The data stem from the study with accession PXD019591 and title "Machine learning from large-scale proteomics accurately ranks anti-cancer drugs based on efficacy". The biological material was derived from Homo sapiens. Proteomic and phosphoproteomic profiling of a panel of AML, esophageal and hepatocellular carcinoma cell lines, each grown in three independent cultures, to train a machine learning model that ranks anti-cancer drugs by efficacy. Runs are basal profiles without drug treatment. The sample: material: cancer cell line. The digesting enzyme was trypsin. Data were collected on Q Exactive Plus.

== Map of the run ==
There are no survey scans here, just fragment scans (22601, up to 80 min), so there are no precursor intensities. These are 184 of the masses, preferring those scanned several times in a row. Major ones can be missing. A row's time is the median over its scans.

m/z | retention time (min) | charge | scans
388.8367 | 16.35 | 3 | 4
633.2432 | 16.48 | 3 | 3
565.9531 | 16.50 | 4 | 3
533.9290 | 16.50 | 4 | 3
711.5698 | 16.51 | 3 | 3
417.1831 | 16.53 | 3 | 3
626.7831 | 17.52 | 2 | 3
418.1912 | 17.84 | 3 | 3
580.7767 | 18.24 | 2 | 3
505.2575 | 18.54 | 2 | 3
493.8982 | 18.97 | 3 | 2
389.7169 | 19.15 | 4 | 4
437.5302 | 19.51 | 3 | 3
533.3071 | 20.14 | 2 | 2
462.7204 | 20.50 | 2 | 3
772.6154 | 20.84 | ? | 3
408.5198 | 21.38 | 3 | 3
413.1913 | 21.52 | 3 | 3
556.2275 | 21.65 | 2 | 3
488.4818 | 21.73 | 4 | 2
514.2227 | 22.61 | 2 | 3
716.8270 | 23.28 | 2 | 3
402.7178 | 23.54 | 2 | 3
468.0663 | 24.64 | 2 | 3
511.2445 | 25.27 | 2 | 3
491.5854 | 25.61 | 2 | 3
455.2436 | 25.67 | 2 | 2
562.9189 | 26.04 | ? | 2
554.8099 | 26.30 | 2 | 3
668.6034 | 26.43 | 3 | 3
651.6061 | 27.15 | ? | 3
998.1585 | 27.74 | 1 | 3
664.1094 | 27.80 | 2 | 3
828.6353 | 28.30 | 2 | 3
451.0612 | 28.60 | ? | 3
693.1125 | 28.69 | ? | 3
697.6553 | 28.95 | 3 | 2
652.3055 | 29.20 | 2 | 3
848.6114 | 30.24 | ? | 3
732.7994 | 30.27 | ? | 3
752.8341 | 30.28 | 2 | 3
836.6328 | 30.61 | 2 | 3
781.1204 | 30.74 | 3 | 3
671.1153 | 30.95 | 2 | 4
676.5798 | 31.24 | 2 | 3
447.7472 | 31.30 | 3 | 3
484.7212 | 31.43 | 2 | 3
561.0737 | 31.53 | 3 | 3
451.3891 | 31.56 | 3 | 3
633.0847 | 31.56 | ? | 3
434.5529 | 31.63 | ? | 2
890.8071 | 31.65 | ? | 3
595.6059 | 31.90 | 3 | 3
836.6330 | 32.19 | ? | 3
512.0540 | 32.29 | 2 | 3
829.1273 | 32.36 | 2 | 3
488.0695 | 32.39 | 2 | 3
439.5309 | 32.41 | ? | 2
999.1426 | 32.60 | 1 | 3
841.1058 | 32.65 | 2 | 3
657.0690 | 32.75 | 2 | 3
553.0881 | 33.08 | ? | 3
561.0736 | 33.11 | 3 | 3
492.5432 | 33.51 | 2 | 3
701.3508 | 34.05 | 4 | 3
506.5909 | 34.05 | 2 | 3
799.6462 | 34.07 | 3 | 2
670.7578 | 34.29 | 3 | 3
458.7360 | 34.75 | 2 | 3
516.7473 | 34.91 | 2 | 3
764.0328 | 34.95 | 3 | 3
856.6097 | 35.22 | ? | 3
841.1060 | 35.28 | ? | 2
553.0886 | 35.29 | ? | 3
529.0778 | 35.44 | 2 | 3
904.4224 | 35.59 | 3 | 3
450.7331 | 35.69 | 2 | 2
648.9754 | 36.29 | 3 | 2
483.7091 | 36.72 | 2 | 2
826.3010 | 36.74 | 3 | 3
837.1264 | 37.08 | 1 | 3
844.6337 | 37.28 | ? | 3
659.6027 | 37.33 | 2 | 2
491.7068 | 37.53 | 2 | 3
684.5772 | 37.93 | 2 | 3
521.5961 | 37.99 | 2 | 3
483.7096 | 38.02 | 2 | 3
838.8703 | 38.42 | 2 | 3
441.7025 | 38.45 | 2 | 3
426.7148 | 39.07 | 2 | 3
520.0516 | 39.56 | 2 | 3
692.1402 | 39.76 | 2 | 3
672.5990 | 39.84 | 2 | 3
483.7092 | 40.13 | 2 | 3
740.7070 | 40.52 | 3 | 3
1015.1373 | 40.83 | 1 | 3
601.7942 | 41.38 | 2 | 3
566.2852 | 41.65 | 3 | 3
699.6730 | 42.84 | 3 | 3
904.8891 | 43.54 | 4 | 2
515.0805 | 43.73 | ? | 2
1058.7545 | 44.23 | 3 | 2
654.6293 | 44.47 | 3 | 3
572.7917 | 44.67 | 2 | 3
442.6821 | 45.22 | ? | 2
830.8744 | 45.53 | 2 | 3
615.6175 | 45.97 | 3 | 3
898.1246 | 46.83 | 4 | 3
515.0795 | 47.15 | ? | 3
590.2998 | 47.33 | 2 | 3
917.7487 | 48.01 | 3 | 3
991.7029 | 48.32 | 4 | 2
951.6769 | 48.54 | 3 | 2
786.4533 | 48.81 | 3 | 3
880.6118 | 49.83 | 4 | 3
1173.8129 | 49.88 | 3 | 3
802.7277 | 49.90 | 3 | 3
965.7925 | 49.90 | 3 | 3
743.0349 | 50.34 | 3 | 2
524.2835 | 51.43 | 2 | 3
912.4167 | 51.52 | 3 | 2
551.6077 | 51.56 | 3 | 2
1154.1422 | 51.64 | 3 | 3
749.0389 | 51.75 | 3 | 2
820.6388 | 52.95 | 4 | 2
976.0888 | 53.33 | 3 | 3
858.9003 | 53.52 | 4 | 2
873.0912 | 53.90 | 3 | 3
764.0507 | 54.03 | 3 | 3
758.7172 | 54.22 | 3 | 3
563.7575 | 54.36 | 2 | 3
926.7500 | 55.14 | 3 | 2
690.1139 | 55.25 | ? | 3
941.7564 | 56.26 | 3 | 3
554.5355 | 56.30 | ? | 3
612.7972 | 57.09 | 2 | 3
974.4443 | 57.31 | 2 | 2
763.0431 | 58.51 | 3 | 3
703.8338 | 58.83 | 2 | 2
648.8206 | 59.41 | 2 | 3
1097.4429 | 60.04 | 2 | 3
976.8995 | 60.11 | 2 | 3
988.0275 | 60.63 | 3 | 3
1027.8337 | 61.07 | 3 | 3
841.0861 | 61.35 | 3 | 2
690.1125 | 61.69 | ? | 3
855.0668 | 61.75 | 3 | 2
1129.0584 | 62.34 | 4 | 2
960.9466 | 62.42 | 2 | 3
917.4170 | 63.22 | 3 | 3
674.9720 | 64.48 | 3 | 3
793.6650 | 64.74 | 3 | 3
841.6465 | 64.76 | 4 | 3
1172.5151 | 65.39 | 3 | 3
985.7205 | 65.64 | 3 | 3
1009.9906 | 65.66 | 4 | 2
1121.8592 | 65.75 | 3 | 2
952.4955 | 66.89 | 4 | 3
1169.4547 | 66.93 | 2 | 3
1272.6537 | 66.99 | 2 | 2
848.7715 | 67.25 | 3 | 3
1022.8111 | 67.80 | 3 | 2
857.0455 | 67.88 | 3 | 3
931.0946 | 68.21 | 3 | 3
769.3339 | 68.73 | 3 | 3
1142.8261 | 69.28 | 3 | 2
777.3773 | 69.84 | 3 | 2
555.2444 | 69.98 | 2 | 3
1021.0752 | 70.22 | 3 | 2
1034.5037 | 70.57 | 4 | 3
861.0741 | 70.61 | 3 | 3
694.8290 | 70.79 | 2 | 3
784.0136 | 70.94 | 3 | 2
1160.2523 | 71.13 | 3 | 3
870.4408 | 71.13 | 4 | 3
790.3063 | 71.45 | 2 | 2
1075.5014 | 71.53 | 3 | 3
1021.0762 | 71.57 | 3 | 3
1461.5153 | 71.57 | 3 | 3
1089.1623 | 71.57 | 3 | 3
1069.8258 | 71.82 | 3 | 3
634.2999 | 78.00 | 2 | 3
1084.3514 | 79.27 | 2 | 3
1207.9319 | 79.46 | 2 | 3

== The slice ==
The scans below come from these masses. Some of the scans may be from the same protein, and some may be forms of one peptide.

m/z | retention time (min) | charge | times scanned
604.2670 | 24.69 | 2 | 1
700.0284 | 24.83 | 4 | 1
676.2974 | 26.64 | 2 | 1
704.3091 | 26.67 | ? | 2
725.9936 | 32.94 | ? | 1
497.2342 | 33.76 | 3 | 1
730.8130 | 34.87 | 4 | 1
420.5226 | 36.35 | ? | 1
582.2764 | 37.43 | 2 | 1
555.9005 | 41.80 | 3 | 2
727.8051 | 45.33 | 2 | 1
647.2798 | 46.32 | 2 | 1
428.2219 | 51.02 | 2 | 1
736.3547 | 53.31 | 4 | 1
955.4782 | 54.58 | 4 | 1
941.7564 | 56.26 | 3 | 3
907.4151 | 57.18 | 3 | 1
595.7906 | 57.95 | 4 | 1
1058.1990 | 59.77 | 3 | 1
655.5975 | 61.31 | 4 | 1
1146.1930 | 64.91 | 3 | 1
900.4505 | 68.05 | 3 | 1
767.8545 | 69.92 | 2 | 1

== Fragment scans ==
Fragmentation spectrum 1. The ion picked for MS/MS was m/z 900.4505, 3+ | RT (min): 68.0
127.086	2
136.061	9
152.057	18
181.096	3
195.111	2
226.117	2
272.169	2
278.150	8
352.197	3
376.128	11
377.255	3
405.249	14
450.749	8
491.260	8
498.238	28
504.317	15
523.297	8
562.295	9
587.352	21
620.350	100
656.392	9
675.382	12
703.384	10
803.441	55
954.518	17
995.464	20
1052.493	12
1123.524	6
Sequence: T[Phospho]PPAAAALGAPPPLVTAAGPPT[Phospho]PPGPPR
Estimated probability: 0.90
From: Fibrosin-1-like protein (FBRSL1, Q9HCM7)
Peak identities:
181.10	b2-H3PO4
195.11	internal PP
226.12	internal GAP
272.17	y2
278.15	b3-H3PO4
352.20	y3-NH3
376.13	b3
405.25	internal PPPL
491.26	b6-H3PO4
498.24	y9++
504.32	internal PPPLV
523.30	y5
562.30	b7-H3PO4
620.35	y6
675.38	b8-H3PO4
703.38	y7-H3PO4
803.44	b10-H3PO4
954.52	y10-H3PO4
995.46	y9
1052.49	y10
1123.52	y11

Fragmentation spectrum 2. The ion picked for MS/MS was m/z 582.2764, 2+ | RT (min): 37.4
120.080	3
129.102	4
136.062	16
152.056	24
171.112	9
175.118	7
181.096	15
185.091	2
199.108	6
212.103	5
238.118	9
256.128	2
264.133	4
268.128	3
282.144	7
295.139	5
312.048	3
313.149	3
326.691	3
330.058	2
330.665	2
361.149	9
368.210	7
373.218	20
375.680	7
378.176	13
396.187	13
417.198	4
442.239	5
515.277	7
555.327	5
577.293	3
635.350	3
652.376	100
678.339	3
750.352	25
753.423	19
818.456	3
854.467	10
Sequence: GGPTTPLS[Phospho]PTR
Estimated probability: 0.99
From: Lamin-B1 (LMNB1, P20700)
Peak identities:
171.11	internal PT-CO
175.12	y1
181.10	internal PT-H2O
199.11	internal PT
212.10	b3
238.12	internal GPT-H2O
256.13	internal GPT
295.14	b4-H2O
313.15	b4
326.69	y6-H3PO4++
373.22	y3
375.68	y6++
396.19	b5-H2O
417.20	y7-H2O++
442.24	y4-H3PO4
555.33	y5-H3PO4
652.38	y6-H3PO4
750.35	y6
753.42	y7-H3PO4
854.47	y8-H3PO4

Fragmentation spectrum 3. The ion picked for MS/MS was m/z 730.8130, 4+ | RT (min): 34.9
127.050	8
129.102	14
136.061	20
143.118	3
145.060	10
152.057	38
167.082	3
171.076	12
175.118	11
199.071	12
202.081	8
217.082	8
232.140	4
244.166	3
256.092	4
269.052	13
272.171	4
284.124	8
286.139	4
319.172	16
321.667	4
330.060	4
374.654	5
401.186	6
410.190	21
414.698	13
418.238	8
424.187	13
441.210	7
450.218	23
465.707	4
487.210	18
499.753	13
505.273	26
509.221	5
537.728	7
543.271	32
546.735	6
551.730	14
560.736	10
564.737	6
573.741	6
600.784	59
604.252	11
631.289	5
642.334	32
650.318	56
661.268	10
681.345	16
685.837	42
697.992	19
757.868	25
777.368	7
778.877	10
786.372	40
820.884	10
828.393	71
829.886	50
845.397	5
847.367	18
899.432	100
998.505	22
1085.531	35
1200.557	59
Sequence: TS[Phospho]PADHGGSVGSESGGSAVDSVAGEHSVSGR
Estimated probability: 0.65
Also possible: TSPADHGGS[Phospho]VGSESGGSAVDSVAGEHSVSGR (prob. 0.20)
Positional isomers that this scan does not fully resolve.
From: E3 ubiquitin-protein ligase UBR4 (UBR4, Q5T4S7)
Peak identities for the leading candidate:
127.05	internal GS-H2O
145.06	internal GS
171.08	b2-H3PO4
175.12	y1
199.07	internal SE-H2O
202.08	internal GGS
217.08	internal SE
232.14	y2
269.05	b2
284.12	internal PAD
286.14	internal AVD
319.17	y3
321.67	y6++
414.70	y8++
418.24	y4
441.21	y9-H2O++
450.22	y9++
499.75	y10++
505.27	y5
543.27	y11++
600.78	y12++
642.33	y6
650.32	y13++
685.84	y14++
757.87	y16++
777.37	y17-H2O++
786.37	y17++
820.88	y18-H2O++
828.39	y8
829.89	y18++
899.43	y9
998.51	y10
1085.53	y11
1200.56	y12

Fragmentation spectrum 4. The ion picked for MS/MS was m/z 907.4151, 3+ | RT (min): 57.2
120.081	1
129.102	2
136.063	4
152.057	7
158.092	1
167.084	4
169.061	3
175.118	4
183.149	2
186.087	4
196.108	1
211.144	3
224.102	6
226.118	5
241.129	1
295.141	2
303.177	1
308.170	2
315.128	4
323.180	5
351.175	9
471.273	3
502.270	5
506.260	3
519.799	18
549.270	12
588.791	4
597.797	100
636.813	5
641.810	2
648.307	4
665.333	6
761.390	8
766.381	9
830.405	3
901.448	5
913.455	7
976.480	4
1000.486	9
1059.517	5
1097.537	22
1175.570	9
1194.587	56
Sequence: LPGAEGPAISDGEEGGGEPGAGGGAAGAAGAGR
Estimated probability: 0.60
From: La-related protein 1 (LARP1, Q6PKG0), if the peptide is right
Peak identities:
158.09	y1-NH3
175.12	y1
183.15	a2
186.09	internal GAG
211.14	b2
226.12	internal PGA
303.18	y3
315.13	internal GAEG
502.27	y6
549.27	y15++
1000.49	y14
1097.54	y15

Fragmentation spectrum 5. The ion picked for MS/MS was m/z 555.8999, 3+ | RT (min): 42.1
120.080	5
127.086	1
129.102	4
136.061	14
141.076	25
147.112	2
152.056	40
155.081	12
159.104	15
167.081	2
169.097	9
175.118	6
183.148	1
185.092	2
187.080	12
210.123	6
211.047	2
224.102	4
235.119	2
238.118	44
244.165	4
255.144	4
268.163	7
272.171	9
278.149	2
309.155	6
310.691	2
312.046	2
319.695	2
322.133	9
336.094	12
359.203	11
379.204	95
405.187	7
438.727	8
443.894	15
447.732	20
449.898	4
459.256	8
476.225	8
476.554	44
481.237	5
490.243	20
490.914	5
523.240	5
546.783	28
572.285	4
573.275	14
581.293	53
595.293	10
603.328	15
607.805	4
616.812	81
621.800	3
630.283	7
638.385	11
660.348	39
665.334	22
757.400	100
Sequence: S[Phospho]APAS[Phospho]PTHPGLMSPR
Estimated probability: 0.99
From: Forkhead box protein K1 (FOXK1, P85037)
Peak identities:
127.09	internal PG-CO
155.08	internal PG
167.08	internal SP-H2O
169.10	internal AP
175.12	y1
185.09	internal SP
211.05	a2
235.12	internal HP
238.12	b3-H3PO4
255.14	y2-NH3
268.16	internal PGL
272.17	y2
309.16	b4-H3PO4
336.09	b3
359.20	y3
379.20	y7++
438.73	y8-H2O++
447.73	y8++
476.55	y13+++
490.24	y4
523.24	precursor-H3PO4+++
546.78	y10++
581.29	y11-H3PO4++
603.33	y5
616.81	y12-H3PO4++
630.28	y11++
660.35	y6
665.33	y13-H3PO4++
757.40	y7

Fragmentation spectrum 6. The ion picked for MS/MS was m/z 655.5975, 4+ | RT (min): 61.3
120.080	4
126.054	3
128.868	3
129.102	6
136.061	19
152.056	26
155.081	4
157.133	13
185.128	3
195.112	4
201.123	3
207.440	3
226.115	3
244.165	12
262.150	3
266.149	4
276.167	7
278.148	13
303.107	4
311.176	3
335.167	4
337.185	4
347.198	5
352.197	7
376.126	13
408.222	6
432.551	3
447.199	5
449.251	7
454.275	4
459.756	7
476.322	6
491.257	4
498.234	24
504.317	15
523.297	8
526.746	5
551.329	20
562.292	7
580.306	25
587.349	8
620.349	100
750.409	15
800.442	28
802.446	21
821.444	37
Relative to scan 1, the neutral mass is about 79.97 Da lighter. Shared peaks include scan 1's y5, y6 and y9++.
Sequence: TPPAAAALGAPPPLVTAAGPPT[Phospho]PPGPPR
Estimated probability: 0.90
From: Fibrosin-1-like protein (FBRSL1, Q9HCM7)
Peak identities:
155.08	internal GP
157.13	internal AL-CO
185.13	internal AL
195.11	internal PP
201.12	internal VT
226.12	internal GAP
262.15	y5++
266.15	internal PPA
278.15	b3-H2O
337.19	internal PPAA
352.20	y3-NH3
376.13	internal PPT[Phospho]
408.22	internal PPAAA
449.25	y9-H3PO4++
491.26	b6-H2O
498.23	y9++
504.32	internal PPPLV
523.30	y5
526.75	y10++
562.29	b7-H2O
580.31	b7
620.35	y6
750.41	b9
800.44	y8-H3PO4
802.45	y17-H3PO4++
821.44	b10

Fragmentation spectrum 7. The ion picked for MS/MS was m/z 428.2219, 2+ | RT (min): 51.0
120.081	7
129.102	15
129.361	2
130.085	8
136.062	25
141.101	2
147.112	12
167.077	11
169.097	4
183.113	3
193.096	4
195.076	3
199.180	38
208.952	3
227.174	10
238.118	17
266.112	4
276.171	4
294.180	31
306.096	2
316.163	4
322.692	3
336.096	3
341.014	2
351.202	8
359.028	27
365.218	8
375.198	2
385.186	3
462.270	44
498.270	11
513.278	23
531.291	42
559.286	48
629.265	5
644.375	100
Sequence: ILS[Phospho]PAFK
Estimated probability: 0.99
From: Heat shock 70 kDa protein 4 (HSPA4, P34932) (or a close relative)
Peak identities:
120.08	imm F
129.10	y1-H2O
130.09	y1-NH3
141.10	internal PA-CO
147.11	y1
169.10	internal PA
199.18	a2
227.17	b2
276.17	y2-H2O
294.18	y2
316.16	internal PAF
322.69	y6-H3PO4++
336.10	internal S[Phospho]PA
365.22	y3
462.27	y4
531.29	y5-H3PO4
629.27	y5
644.38	y6-H3PO4

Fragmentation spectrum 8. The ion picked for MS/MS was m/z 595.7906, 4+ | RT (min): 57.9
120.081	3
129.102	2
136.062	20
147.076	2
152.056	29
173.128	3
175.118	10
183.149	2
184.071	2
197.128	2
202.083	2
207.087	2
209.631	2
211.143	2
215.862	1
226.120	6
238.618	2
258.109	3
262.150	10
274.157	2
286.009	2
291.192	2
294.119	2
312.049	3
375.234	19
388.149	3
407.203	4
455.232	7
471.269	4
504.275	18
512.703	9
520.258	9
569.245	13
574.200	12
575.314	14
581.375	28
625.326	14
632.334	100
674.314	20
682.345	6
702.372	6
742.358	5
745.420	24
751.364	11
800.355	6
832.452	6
Sequence: HS[Phospho]SIS[Phospho]PVRLPLNSSLGAELSR
Estimated probability: 0.75
Also possible: HSS[Phospho]IS[Phospho]PVRLPLNSSLGAELSR (prob. 0.20)
Positional isomers that this scan does not fully resolve.
From: Cyclin-dependent kinase 12 (CDK12, Q9NYV4)
Peak identities for the leading candidate:
175.12	y1
183.15	internal LP-CO
184.07	internal NS-H2O
197.13	internal PV
202.08	internal NS
207.09	b2-H3PO4
211.14	internal LP
258.11	internal GAE
262.15	y2
294.12	b3-H3PO4
375.23	y3
407.20	b4-H3PO4
504.28	y4
512.70	b8++
520.26	b9-H3PO4++
569.25	b9++
574.20	b5-H3PO4
575.31	y5
625.33	b11-H3PO4++
632.33	y6
674.31	b11++
682.35	b12-H3PO4++
745.42	y7
832.45	y8

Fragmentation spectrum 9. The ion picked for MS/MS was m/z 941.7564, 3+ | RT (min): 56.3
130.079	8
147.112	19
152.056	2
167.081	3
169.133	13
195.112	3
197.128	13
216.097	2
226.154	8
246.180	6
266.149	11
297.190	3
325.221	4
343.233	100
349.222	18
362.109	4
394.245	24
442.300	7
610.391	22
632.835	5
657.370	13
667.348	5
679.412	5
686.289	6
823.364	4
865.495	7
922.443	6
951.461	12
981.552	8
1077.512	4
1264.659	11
Sequence: KPPAPPS[Phospho]PVQSQS[Phospho]PSTNWS[Phospho]PAVPVK
Estimated probability: 0.80
Also possible: KPPAPPS[Phospho]PVQS[Phospho]QSPSTNWS[Phospho]PAVPVK (prob. 0.20)
Positional isomers that this scan does not fully resolve.
From: Serine/arginine repetitive matrix protein 1 (SRRM1, Q8IYB3)
Peak identities for the leading candidate:
147.11	y1
169.13	internal PV-CO
195.11	internal PP
197.13	internal PV
216.10	internal QS
226.15	b2
246.18	y2
266.15	internal PPA
297.19	y6-NH3++
325.22	y3-H2O
343.23	y3
362.11	internal PPS[Phospho]
394.25	b4
442.30	y4
610.39	y6
632.84	y12-H3PO4++
657.37	b7-H3PO4
679.41	y7-H3PO4
686.29	internal PPS[Phospho]PVQ
865.50	y8-H3PO4
951.46	b9
981.55	b10-H3PO4
1077.51	y9
1264.66	y12-H3PO4

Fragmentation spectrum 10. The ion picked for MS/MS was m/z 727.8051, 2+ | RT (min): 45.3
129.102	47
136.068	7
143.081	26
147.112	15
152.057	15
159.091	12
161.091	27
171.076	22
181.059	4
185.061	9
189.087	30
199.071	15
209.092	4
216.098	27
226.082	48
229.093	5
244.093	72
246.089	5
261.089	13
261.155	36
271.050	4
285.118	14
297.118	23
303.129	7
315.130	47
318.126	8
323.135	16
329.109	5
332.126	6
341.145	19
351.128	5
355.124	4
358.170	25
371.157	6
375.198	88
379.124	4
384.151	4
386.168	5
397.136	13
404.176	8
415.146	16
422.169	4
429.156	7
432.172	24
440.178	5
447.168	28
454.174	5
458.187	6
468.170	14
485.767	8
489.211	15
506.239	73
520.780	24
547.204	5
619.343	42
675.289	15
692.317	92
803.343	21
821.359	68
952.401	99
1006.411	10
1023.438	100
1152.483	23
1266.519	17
Sequence: STNEAMEWMNNK
Estimated probability: 0.99
From: Heat shock 70 kDa protein 4 (HSPA4, P34932)
Peak identities:
129.10	y1-H2O
147.11	y1
159.09	imm W
161.09	a2
171.08	b2-H2O
189.09	b2
216.10	internal TN
226.08	internal NE-H2O
229.09	internal NN
244.09	internal NE
246.09	internal MN
261.09	internal ME
261.16	y2
285.12	b3-H2O
297.12	internal NEA-H2O
303.13	b3
315.13	internal NEA
318.13	internal WM
332.13	internal EAM
358.17	y3-NH3
375.20	y3
404.18	a4
415.15	b4-NH3
429.16	internal MEW-H2O
432.17	b4
447.17	internal MEW
489.21	y4-NH3
506.24	y4
675.29	y5-NH3
692.32	y5
803.34	y6-H2O
821.36	y6
952.40	y7
1006.41	y8-NH3
1023.44	y8
1152.48	y9
1266.52	y10

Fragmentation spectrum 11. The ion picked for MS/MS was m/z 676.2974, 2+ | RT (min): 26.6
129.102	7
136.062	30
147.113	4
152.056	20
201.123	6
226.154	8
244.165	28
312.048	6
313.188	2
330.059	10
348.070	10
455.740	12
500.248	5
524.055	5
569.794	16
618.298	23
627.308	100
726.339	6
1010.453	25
Sequence: DLDRPESQS[Phospho]PK
Estimated probability: 0.90
Also possible: DLDRPES[Phospho]QSPK (prob. 0.10)
Positional isomers that this scan does not fully resolve.
From: General transcription factor 3C polypeptide 2 (GTF3C2, Q8WUA4)
Peak identities for the leading candidate:
129.10	y1-H2O
147.11	y1
201.12	a2
226.15	y2-H2O
244.17	y2
313.19	y3-H3PO4
455.74	y8-H3PO4++
500.25	b4
569.79	y10-H3PO4++
627.31	precursor-H3PO4++
726.34	b6
1010.45	b9-H3PO4

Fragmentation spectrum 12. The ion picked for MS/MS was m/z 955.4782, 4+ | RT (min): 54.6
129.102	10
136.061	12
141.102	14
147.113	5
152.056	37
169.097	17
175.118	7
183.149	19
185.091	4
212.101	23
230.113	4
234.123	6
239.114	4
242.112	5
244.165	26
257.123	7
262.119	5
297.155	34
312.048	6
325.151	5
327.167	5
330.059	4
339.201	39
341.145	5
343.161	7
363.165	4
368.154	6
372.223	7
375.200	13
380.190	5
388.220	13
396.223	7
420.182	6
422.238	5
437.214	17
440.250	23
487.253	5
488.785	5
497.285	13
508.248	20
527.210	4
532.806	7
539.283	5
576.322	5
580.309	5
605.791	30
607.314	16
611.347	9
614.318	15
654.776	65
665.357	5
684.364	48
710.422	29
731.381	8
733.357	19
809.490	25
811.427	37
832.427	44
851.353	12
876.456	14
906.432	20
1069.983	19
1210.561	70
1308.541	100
Sequence: LIQQQVVTTASAPLQTPGAPNPAQVPASSDS[Phospho]PSQQPK
Estimated probability: 0.75
Also possible: LIQQQVVTTASAPLQTPGAPNPAQVPASS[Phospho]DSPSQQPK (prob. 0.10)
Positional isomers that this scan does not fully resolve.
From: E1A-binding protein p400 (EP400, Q96L91)
Peak identities for the leading candidate:
129.10	y1-H2O
141.10	internal AP-CO
147.11	y1
169.10	internal AP
185.09	internal PS
212.10	internal PN
230.11	internal QT
244.17	y2
257.12	internal QQ
297.16	internal PAQ
327.17	internal QTP
339.20	internal PLQ
343.16	internal PASS
372.22	y3
380.19	internal APNP
396.22	internal PAQV
437.21	internal PGAPN
440.25	internal PLQT
508.25	internal PNPAQ
527.21	y9++
605.79	y12-H3PO4++
607.31	internal PNPAQV
611.35	b5
654.78	y12++
684.36	y6
710.42	b6
809.49	b7
851.35	y7
1210.56	y12-H3PO4
1308.54	y12

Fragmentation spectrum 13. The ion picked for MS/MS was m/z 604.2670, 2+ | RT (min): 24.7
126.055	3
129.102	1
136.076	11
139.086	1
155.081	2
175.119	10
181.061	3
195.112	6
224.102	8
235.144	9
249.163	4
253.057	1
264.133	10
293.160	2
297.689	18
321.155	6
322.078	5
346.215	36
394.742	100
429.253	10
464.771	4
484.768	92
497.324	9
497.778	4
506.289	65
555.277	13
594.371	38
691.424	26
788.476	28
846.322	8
Sequence: T[Phospho]AS[Phospho]PPPPPKR
Estimated probability: 0.99
From: Serine/arginine repetitive matrix protein 1 (SRRM1, Q8IYB3)
Peak identities:
155.08	b2-H3PO4
175.12	y1
195.11	internal PP
253.06	b2
297.69	y5++
322.08	b3-H3PO4
346.22	y6++
394.74	y7++
429.25	y8-H3PO4++
464.77	y9-H3PO4++
555.28	precursor-H3PO4++
594.37	y5
691.42	y6
788.48	y7

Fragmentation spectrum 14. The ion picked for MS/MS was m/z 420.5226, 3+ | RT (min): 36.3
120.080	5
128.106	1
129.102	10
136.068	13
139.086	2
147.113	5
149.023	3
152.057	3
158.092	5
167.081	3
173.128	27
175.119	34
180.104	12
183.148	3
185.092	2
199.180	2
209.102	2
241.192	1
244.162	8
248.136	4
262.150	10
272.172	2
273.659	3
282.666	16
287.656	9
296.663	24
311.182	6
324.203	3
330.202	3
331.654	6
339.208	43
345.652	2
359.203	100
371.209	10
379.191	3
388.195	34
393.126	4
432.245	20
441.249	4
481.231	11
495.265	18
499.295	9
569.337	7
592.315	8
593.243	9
Sequence: SLS[Phospho]RS[Phospho]PLPSR
Estimated probability: 0.55
Also possible: S[Phospho]LSRS[Phospho]PLPSR (prob. 0.30); S[Phospho]LS[Phospho]RSPLPSR (prob. 0.10)
Positional isomers that this scan does not fully resolve.
From: Cyclin-dependent kinase 12 (CDK12, Q9NYV4)
Peak identities for the leading candidate:
158.09	y1-NH3
167.08	internal PS-H2O
173.13	a2
175.12	y1
180.10	y3++
185.09	internal PS
262.15	y2
345.65	b6-H3PO4++
359.20	y3
481.23	y8-H3PO4++
569.34	y5
593.24	b5-H3PO4

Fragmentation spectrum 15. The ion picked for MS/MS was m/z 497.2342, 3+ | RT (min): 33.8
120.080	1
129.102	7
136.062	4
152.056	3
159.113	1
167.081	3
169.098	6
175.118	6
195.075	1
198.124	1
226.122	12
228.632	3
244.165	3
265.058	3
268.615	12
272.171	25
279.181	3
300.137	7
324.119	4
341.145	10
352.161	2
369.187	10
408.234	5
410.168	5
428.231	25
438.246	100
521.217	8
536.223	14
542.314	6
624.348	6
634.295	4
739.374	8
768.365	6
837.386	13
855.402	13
Sequence: none found

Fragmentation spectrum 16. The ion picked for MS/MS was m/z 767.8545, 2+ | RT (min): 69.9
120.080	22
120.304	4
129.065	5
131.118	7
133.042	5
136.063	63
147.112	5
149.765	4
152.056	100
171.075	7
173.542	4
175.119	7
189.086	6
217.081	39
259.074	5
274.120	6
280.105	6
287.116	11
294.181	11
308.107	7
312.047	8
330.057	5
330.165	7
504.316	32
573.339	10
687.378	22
Sequence: TDLC[Carbamidomethyl]FLNS[Phospho]PIFK
Estimated probability: 0.99
From: Shugoshin 1 (SGO1, Q5FBB7)
Peak identities:
120.08	imm F
133.04	imm C(cam)
147.11	y1
189.09	a2
217.08	b2
294.18	y2
330.17	b3
504.32	y4
573.34	y5-H3PO4
687.38	y6-H3PO4

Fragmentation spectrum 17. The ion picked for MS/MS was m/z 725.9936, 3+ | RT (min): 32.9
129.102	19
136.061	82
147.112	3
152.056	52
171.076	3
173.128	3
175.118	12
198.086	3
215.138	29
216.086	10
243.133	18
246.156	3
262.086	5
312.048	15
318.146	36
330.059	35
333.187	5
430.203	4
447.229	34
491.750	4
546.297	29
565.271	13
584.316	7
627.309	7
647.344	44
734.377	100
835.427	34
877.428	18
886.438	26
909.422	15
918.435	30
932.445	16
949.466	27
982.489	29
Sequence: LENARLS[Phospho]SEM[Oxidation]NTSTVNSAR
Estimated probability: 0.55
Also possible: LENARLSS[Phospho]EM[Oxidation]NTSTVNSAR (prob. 0.40)
Positional isomers that this scan does not fully resolve.
From: Lamin-B1 (LMNB1, P20700)
Peak identities for the leading candidate:
175.12	y1
215.14	a2
243.13	b2
246.16	y2
262.09	internal M[Oxidation]N
333.19	y3
430.20	y4-NH3
447.23	y4
491.75	b9-H3PO4++
546.30	y5
565.27	b10-H3PO4++
584.32	b5
647.34	y6
734.38	y7
835.43	y8
918.44	y17-H3PO4++
932.45	y9-NH3
949.47	y9
982.49	b9-H3PO4

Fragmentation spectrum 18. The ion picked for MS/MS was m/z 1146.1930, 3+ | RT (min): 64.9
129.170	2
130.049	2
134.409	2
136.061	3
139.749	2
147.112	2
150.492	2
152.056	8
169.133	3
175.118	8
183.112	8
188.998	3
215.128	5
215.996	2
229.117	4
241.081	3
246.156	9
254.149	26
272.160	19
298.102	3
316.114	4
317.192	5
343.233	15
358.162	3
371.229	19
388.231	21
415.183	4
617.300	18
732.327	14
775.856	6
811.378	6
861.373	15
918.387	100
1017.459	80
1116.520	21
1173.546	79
Sequence: VTAVPVS[Phospho]AADSTEELAEVEEGVGVVGEDNDAAAR
Estimated probability: 0.45
Also possible: VTAVPVSAADS[Phospho]TEELAEVEEGVGVVGEDNDAAAR (prob. 0.30); VTAVPVSAADST[Phospho]EELAEVEEGVGVVGEDNDAAAR (prob. 0.15)
Positional isomers that this scan does not fully resolve.
From: M-phase phosphoprotein 8 (MPHOSPH8, Q99549)
Peak identities for the leading candidate:
175.12	y1
183.11	b2-H2O
229.12	internal EV
246.16	y2
254.15	b3-H2O
272.16	b3
298.10	internal EEG-H2O
316.11	internal EEG
317.19	y3
343.23	a4
358.16	internal EVE
371.23	b4
388.23	y4
415.18	internal VEEG
617.30	y6
732.33	y7
861.37	y8
918.39	y9
1017.46	y10
1116.52	y11
1173.55	y12

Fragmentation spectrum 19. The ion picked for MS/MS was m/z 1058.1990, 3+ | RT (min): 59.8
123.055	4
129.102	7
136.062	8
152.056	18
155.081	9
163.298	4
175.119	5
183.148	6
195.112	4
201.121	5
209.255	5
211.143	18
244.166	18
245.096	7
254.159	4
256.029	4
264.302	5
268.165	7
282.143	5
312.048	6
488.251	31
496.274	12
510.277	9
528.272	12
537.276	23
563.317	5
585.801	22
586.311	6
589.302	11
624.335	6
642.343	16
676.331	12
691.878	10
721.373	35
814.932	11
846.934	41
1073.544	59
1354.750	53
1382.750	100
Sequence: RPQQPNPPSAPLVPGLLDQS[Phospho]NPLSTPM[Oxidation]PK
Estimated probability: 0.70
Also possible: RPQQPNPPSAPLVPGLLDQSNPLS[Phospho]TPM[Oxidation]PK (prob. 0.10)
Positional isomers that this scan does not fully resolve.
From: General transcription factor 3C polypeptide 2 (GTF3C2, Q8WUA4)
Peak identities for the leading candidate:
129.10	y1-H2O
155.08	internal PG
183.15	internal PL-CO
195.11	internal PP
201.12	internal LS
211.14	internal PL
244.17	y2
245.10	internal PM[Oxidation]
254.16	b2
268.17	internal PGL
282.14	internal PPS
488.25	y4
496.27	internal PGLLD
510.28	b4
528.27	b10-H2O++
537.28	b10++
563.32	internal PPSAPL
585.80	b11++
589.30	y5
624.34	internal PGLLDQ
642.34	b12++
676.33	y6
691.88	b13++
721.37	b6
846.93	y16-H3PO4++
1073.54	b10
1354.75	a13
1382.75	b13

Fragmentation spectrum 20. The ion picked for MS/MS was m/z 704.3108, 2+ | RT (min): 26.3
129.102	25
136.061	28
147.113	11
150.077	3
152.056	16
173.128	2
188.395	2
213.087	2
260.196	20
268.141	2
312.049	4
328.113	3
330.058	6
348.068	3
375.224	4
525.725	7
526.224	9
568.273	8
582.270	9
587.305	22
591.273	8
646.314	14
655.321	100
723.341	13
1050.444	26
Sequence: [Gln->pyro-Glu]-QREEKS[Phospho]PDDLK
Estimated probability: 0.99
From: M-phase phosphoprotein 8 (MPHOSPH8, Q99549)
Peak identities:
129.10	y1-H2O
147.11	y1
213.09	internal PD
260.20	y2
268.14	b2
328.11	internal PDD
375.22	y3
525.73	b9-H3PO4++
526.22	b4
582.27	b10-H3PO4++
587.31	y5
655.32	precursor-H3PO4++
723.34	b6-H3PO4
1050.44	b9-H3PO4

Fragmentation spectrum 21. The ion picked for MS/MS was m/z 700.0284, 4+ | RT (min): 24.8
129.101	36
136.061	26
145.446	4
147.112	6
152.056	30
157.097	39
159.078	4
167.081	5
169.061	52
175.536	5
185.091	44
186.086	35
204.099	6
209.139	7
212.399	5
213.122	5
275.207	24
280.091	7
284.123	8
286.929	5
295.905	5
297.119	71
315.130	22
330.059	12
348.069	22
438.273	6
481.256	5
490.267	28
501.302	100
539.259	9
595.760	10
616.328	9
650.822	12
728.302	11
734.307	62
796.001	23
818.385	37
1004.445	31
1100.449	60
Sequence: EGQPS[Phospho]PADEKGNDSDGEGESDDPEKK
Estimated probability: 0.60
Also possible: EGQPSPADEKGNDS[Phospho]DGEGESDDPEKK (prob. 0.25)
Positional isomers that this scan does not fully resolve.
From: Vacuolar protein sorting-associated protein 4B (VPS4B, O75351)
Peak identities for the leading candidate:
129.10	y1-H2O
147.11	y1
159.08	a2
169.06	b2-H2O
186.09	internal GQ
275.21	y2
284.12	internal PAD
297.12	b3-H2O
315.13	b3
501.30	y4
595.76	y11++
616.33	y5
818.39	y7
1004.45	y9

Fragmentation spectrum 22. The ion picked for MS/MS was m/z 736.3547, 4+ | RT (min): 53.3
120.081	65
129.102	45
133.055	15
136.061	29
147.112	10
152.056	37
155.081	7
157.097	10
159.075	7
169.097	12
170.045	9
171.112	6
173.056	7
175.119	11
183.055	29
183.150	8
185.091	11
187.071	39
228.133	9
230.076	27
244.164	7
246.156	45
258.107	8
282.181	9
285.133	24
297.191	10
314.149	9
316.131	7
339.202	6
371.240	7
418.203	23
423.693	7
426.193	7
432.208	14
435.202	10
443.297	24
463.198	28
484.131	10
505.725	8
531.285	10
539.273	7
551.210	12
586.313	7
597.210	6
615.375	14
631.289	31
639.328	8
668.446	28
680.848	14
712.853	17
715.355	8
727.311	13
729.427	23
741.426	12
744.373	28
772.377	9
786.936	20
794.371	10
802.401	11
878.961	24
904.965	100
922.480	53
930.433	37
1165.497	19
Sequence: SPMFPALGEASS[Phospho]DDDLFQSAKPKPAKK
Estimated probability: 0.90
Also possible: SPMFPALGEAS[Phospho]SDDDLFQSAKPKPAKK (prob. 0.05)
Positional isomers that this scan does not fully resolve.
From: WASH complex subunit 2A (WASHC2A, Q641Q2) (or a close relative)
Peak identities for the leading candidate:
120.08	imm F
129.10	y1-H2O
147.11	y1
157.10	a2
185.09	b2
258.11	internal GEA
282.18	internal PAL
297.19	internal AKP
316.13	b3
339.20	internal PALG
435.20	a4
443.30	y4
463.20	b4
615.38	y11++
631.29	b6
668.45	y6
729.43	y13++
744.37	b7
786.94	y14++
878.96	y16-H3PO4++
922.48	y17-H3PO4++
930.43	b9

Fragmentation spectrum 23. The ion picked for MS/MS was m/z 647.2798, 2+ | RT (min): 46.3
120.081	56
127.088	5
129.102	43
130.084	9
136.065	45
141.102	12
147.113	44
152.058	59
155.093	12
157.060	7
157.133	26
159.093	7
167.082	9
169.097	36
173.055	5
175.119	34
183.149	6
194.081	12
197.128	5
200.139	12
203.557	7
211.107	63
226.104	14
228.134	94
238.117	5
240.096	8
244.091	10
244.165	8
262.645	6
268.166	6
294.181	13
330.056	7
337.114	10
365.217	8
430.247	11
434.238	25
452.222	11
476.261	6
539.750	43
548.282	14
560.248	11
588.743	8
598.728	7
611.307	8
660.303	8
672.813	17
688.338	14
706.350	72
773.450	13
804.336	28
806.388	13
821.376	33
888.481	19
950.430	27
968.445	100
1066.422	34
Sequence: VQFDGTNS[Phospho]AFK
Estimated probability: 0.98
From: Cytoskeleton-associated protein 2 (CKAP2, Q8WWK9)
Peak identities:
120.08	imm F
129.10	y1-H2O
130.08	y1-NH3
147.11	y1
173.06	internal DG
200.14	a2
211.11	b2-NH3
228.13	b2
294.18	y2
365.22	y3
434.24	y4-H3PO4
548.28	y5-H3PO4
588.74	y10-H2O++
706.35	y7-H3PO4
821.38	y8-H3PO4
968.45	y9-H3PO4
1066.42	y9

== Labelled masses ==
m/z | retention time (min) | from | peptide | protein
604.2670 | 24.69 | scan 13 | T[Phospho]AS[Phospho]PPPPPKR | SRRM1
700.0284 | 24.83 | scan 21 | EGQPS[Phospho]PADEKGNDSDGEGESDDPEKK (site uncertain) | VPS4B
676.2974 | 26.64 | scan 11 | DLDRPESQS[Phospho]PK (site uncertain) | GTF3C2
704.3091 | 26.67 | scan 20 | [Gln->pyro-Glu]-QREEKS[Phospho]PDDLK | MPHOSPH8
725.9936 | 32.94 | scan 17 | LENARLS[Phospho]SEM[Oxidation]NTSTVNSAR (site uncertain) | LMNB1
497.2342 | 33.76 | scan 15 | unassigned | -
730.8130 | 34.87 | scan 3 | TS[Phospho]PADHGGSVGSESGGSAVDSVAGEHSVSGR (site uncertain) | UBR4
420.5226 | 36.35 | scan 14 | SLS[Phospho]RS[Phospho]PLPSR (site uncertain) | CDK12
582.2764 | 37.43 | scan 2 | GGPTTPLS[Phospho]PTR | LMNB1
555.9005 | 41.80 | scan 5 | S[Phospho]APAS[Phospho]PTHPGLMSPR | FOXK1
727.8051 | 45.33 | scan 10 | STNEAMEWMNNK | HSPA4
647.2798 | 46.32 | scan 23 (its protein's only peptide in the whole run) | VQFDGTNS[Phospho]AFK | CKAP2 (rests on one peptide)
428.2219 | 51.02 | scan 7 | ILS[Phospho]PAFK | HSPA4 (or a close relative)
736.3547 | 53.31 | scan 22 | SPMFPALGEASS[Phospho]DDDLFQSAKPKPAKK (site uncertain) | WASHC2A (or a close relative)
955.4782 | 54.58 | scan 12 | LIQQQVVTTASAPLQTPGAPNPAQVPASSDS[Phospho]PSQQPK (site uncertain) | EP400
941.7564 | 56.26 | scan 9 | KPPAPPS[Phospho]PVQSQS[Phospho]PSTNWS[Phospho]PAVPVK (site uncertain) | SRRM1
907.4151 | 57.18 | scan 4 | LPGAEGPAISDGEEGGGEPGAGGGAAGAAGAGR (uncertain) | LARP1, if the peptide is right
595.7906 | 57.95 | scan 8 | HS[Phospho]SIS[Phospho]PVRLPLNSSLGAELSR (site uncertain) | CDK12
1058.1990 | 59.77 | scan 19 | RPQQPNPPSAPLVPGLLDQS[Phospho]NPLSTPM[Oxidation]PK (site uncertain) | GTF3C2
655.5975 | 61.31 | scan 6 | TPPAAAALGAPPPLVTAAGPPT[Phospho]PPGPPR | FBRSL1
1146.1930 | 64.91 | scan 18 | VTAVPVS[Phospho]AADSTEELAEVEEGVGVVGEDNDAAAR (site uncertain) | MPHOSPH8
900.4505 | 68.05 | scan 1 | T[Phospho]PPAAAALGAPPPLVTAAGPPT[Phospho]PPGPPR | FBRSL1
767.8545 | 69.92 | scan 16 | TDLC[Carbamidomethyl]FLNS[Phospho]PIFK | SGO1

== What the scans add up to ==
- Scans 2 and 17: 2 peptides of Lamin-B1 (LMNB1, P20700). These scans cover residues 16-26 and 272-290 of its 586 residues.
- Scans 7 and 10: 2 peptides of Heat shock 70 kDa protein 4 (HSPA4, P34932). These scans cover residues 382-388 and 737-748 of its 840 residues. 1 of the peptides could also come from a close relative.
- Scans 8 and 14: 2 peptides of Cyclin-dependent kinase 12 (CDK12, Q9NYV4). These scans cover residues 341-350 and 381-401 of its 1490 residues.
- Scans 9 and 13: 2 peptides of Serine/arginine repetitive matrix protein 1 (SRRM1, Q8IYB3). These scans cover residues 614-623 and 763-787 of its 904 residues.
- Scans 11 and 19: 2 peptides of General transcription factor 3C polypeptide 2 (GTF3C2, Q8WUA4). These scans cover residues 113-141 and 159-169 of its 911 residues.
- Scans 18 and 20: 2 peptides of M-phase phosphoprotein 8 (MPHOSPH8, Q99549). These scans cover residues 10-43 and 159-169 of its 860 residues.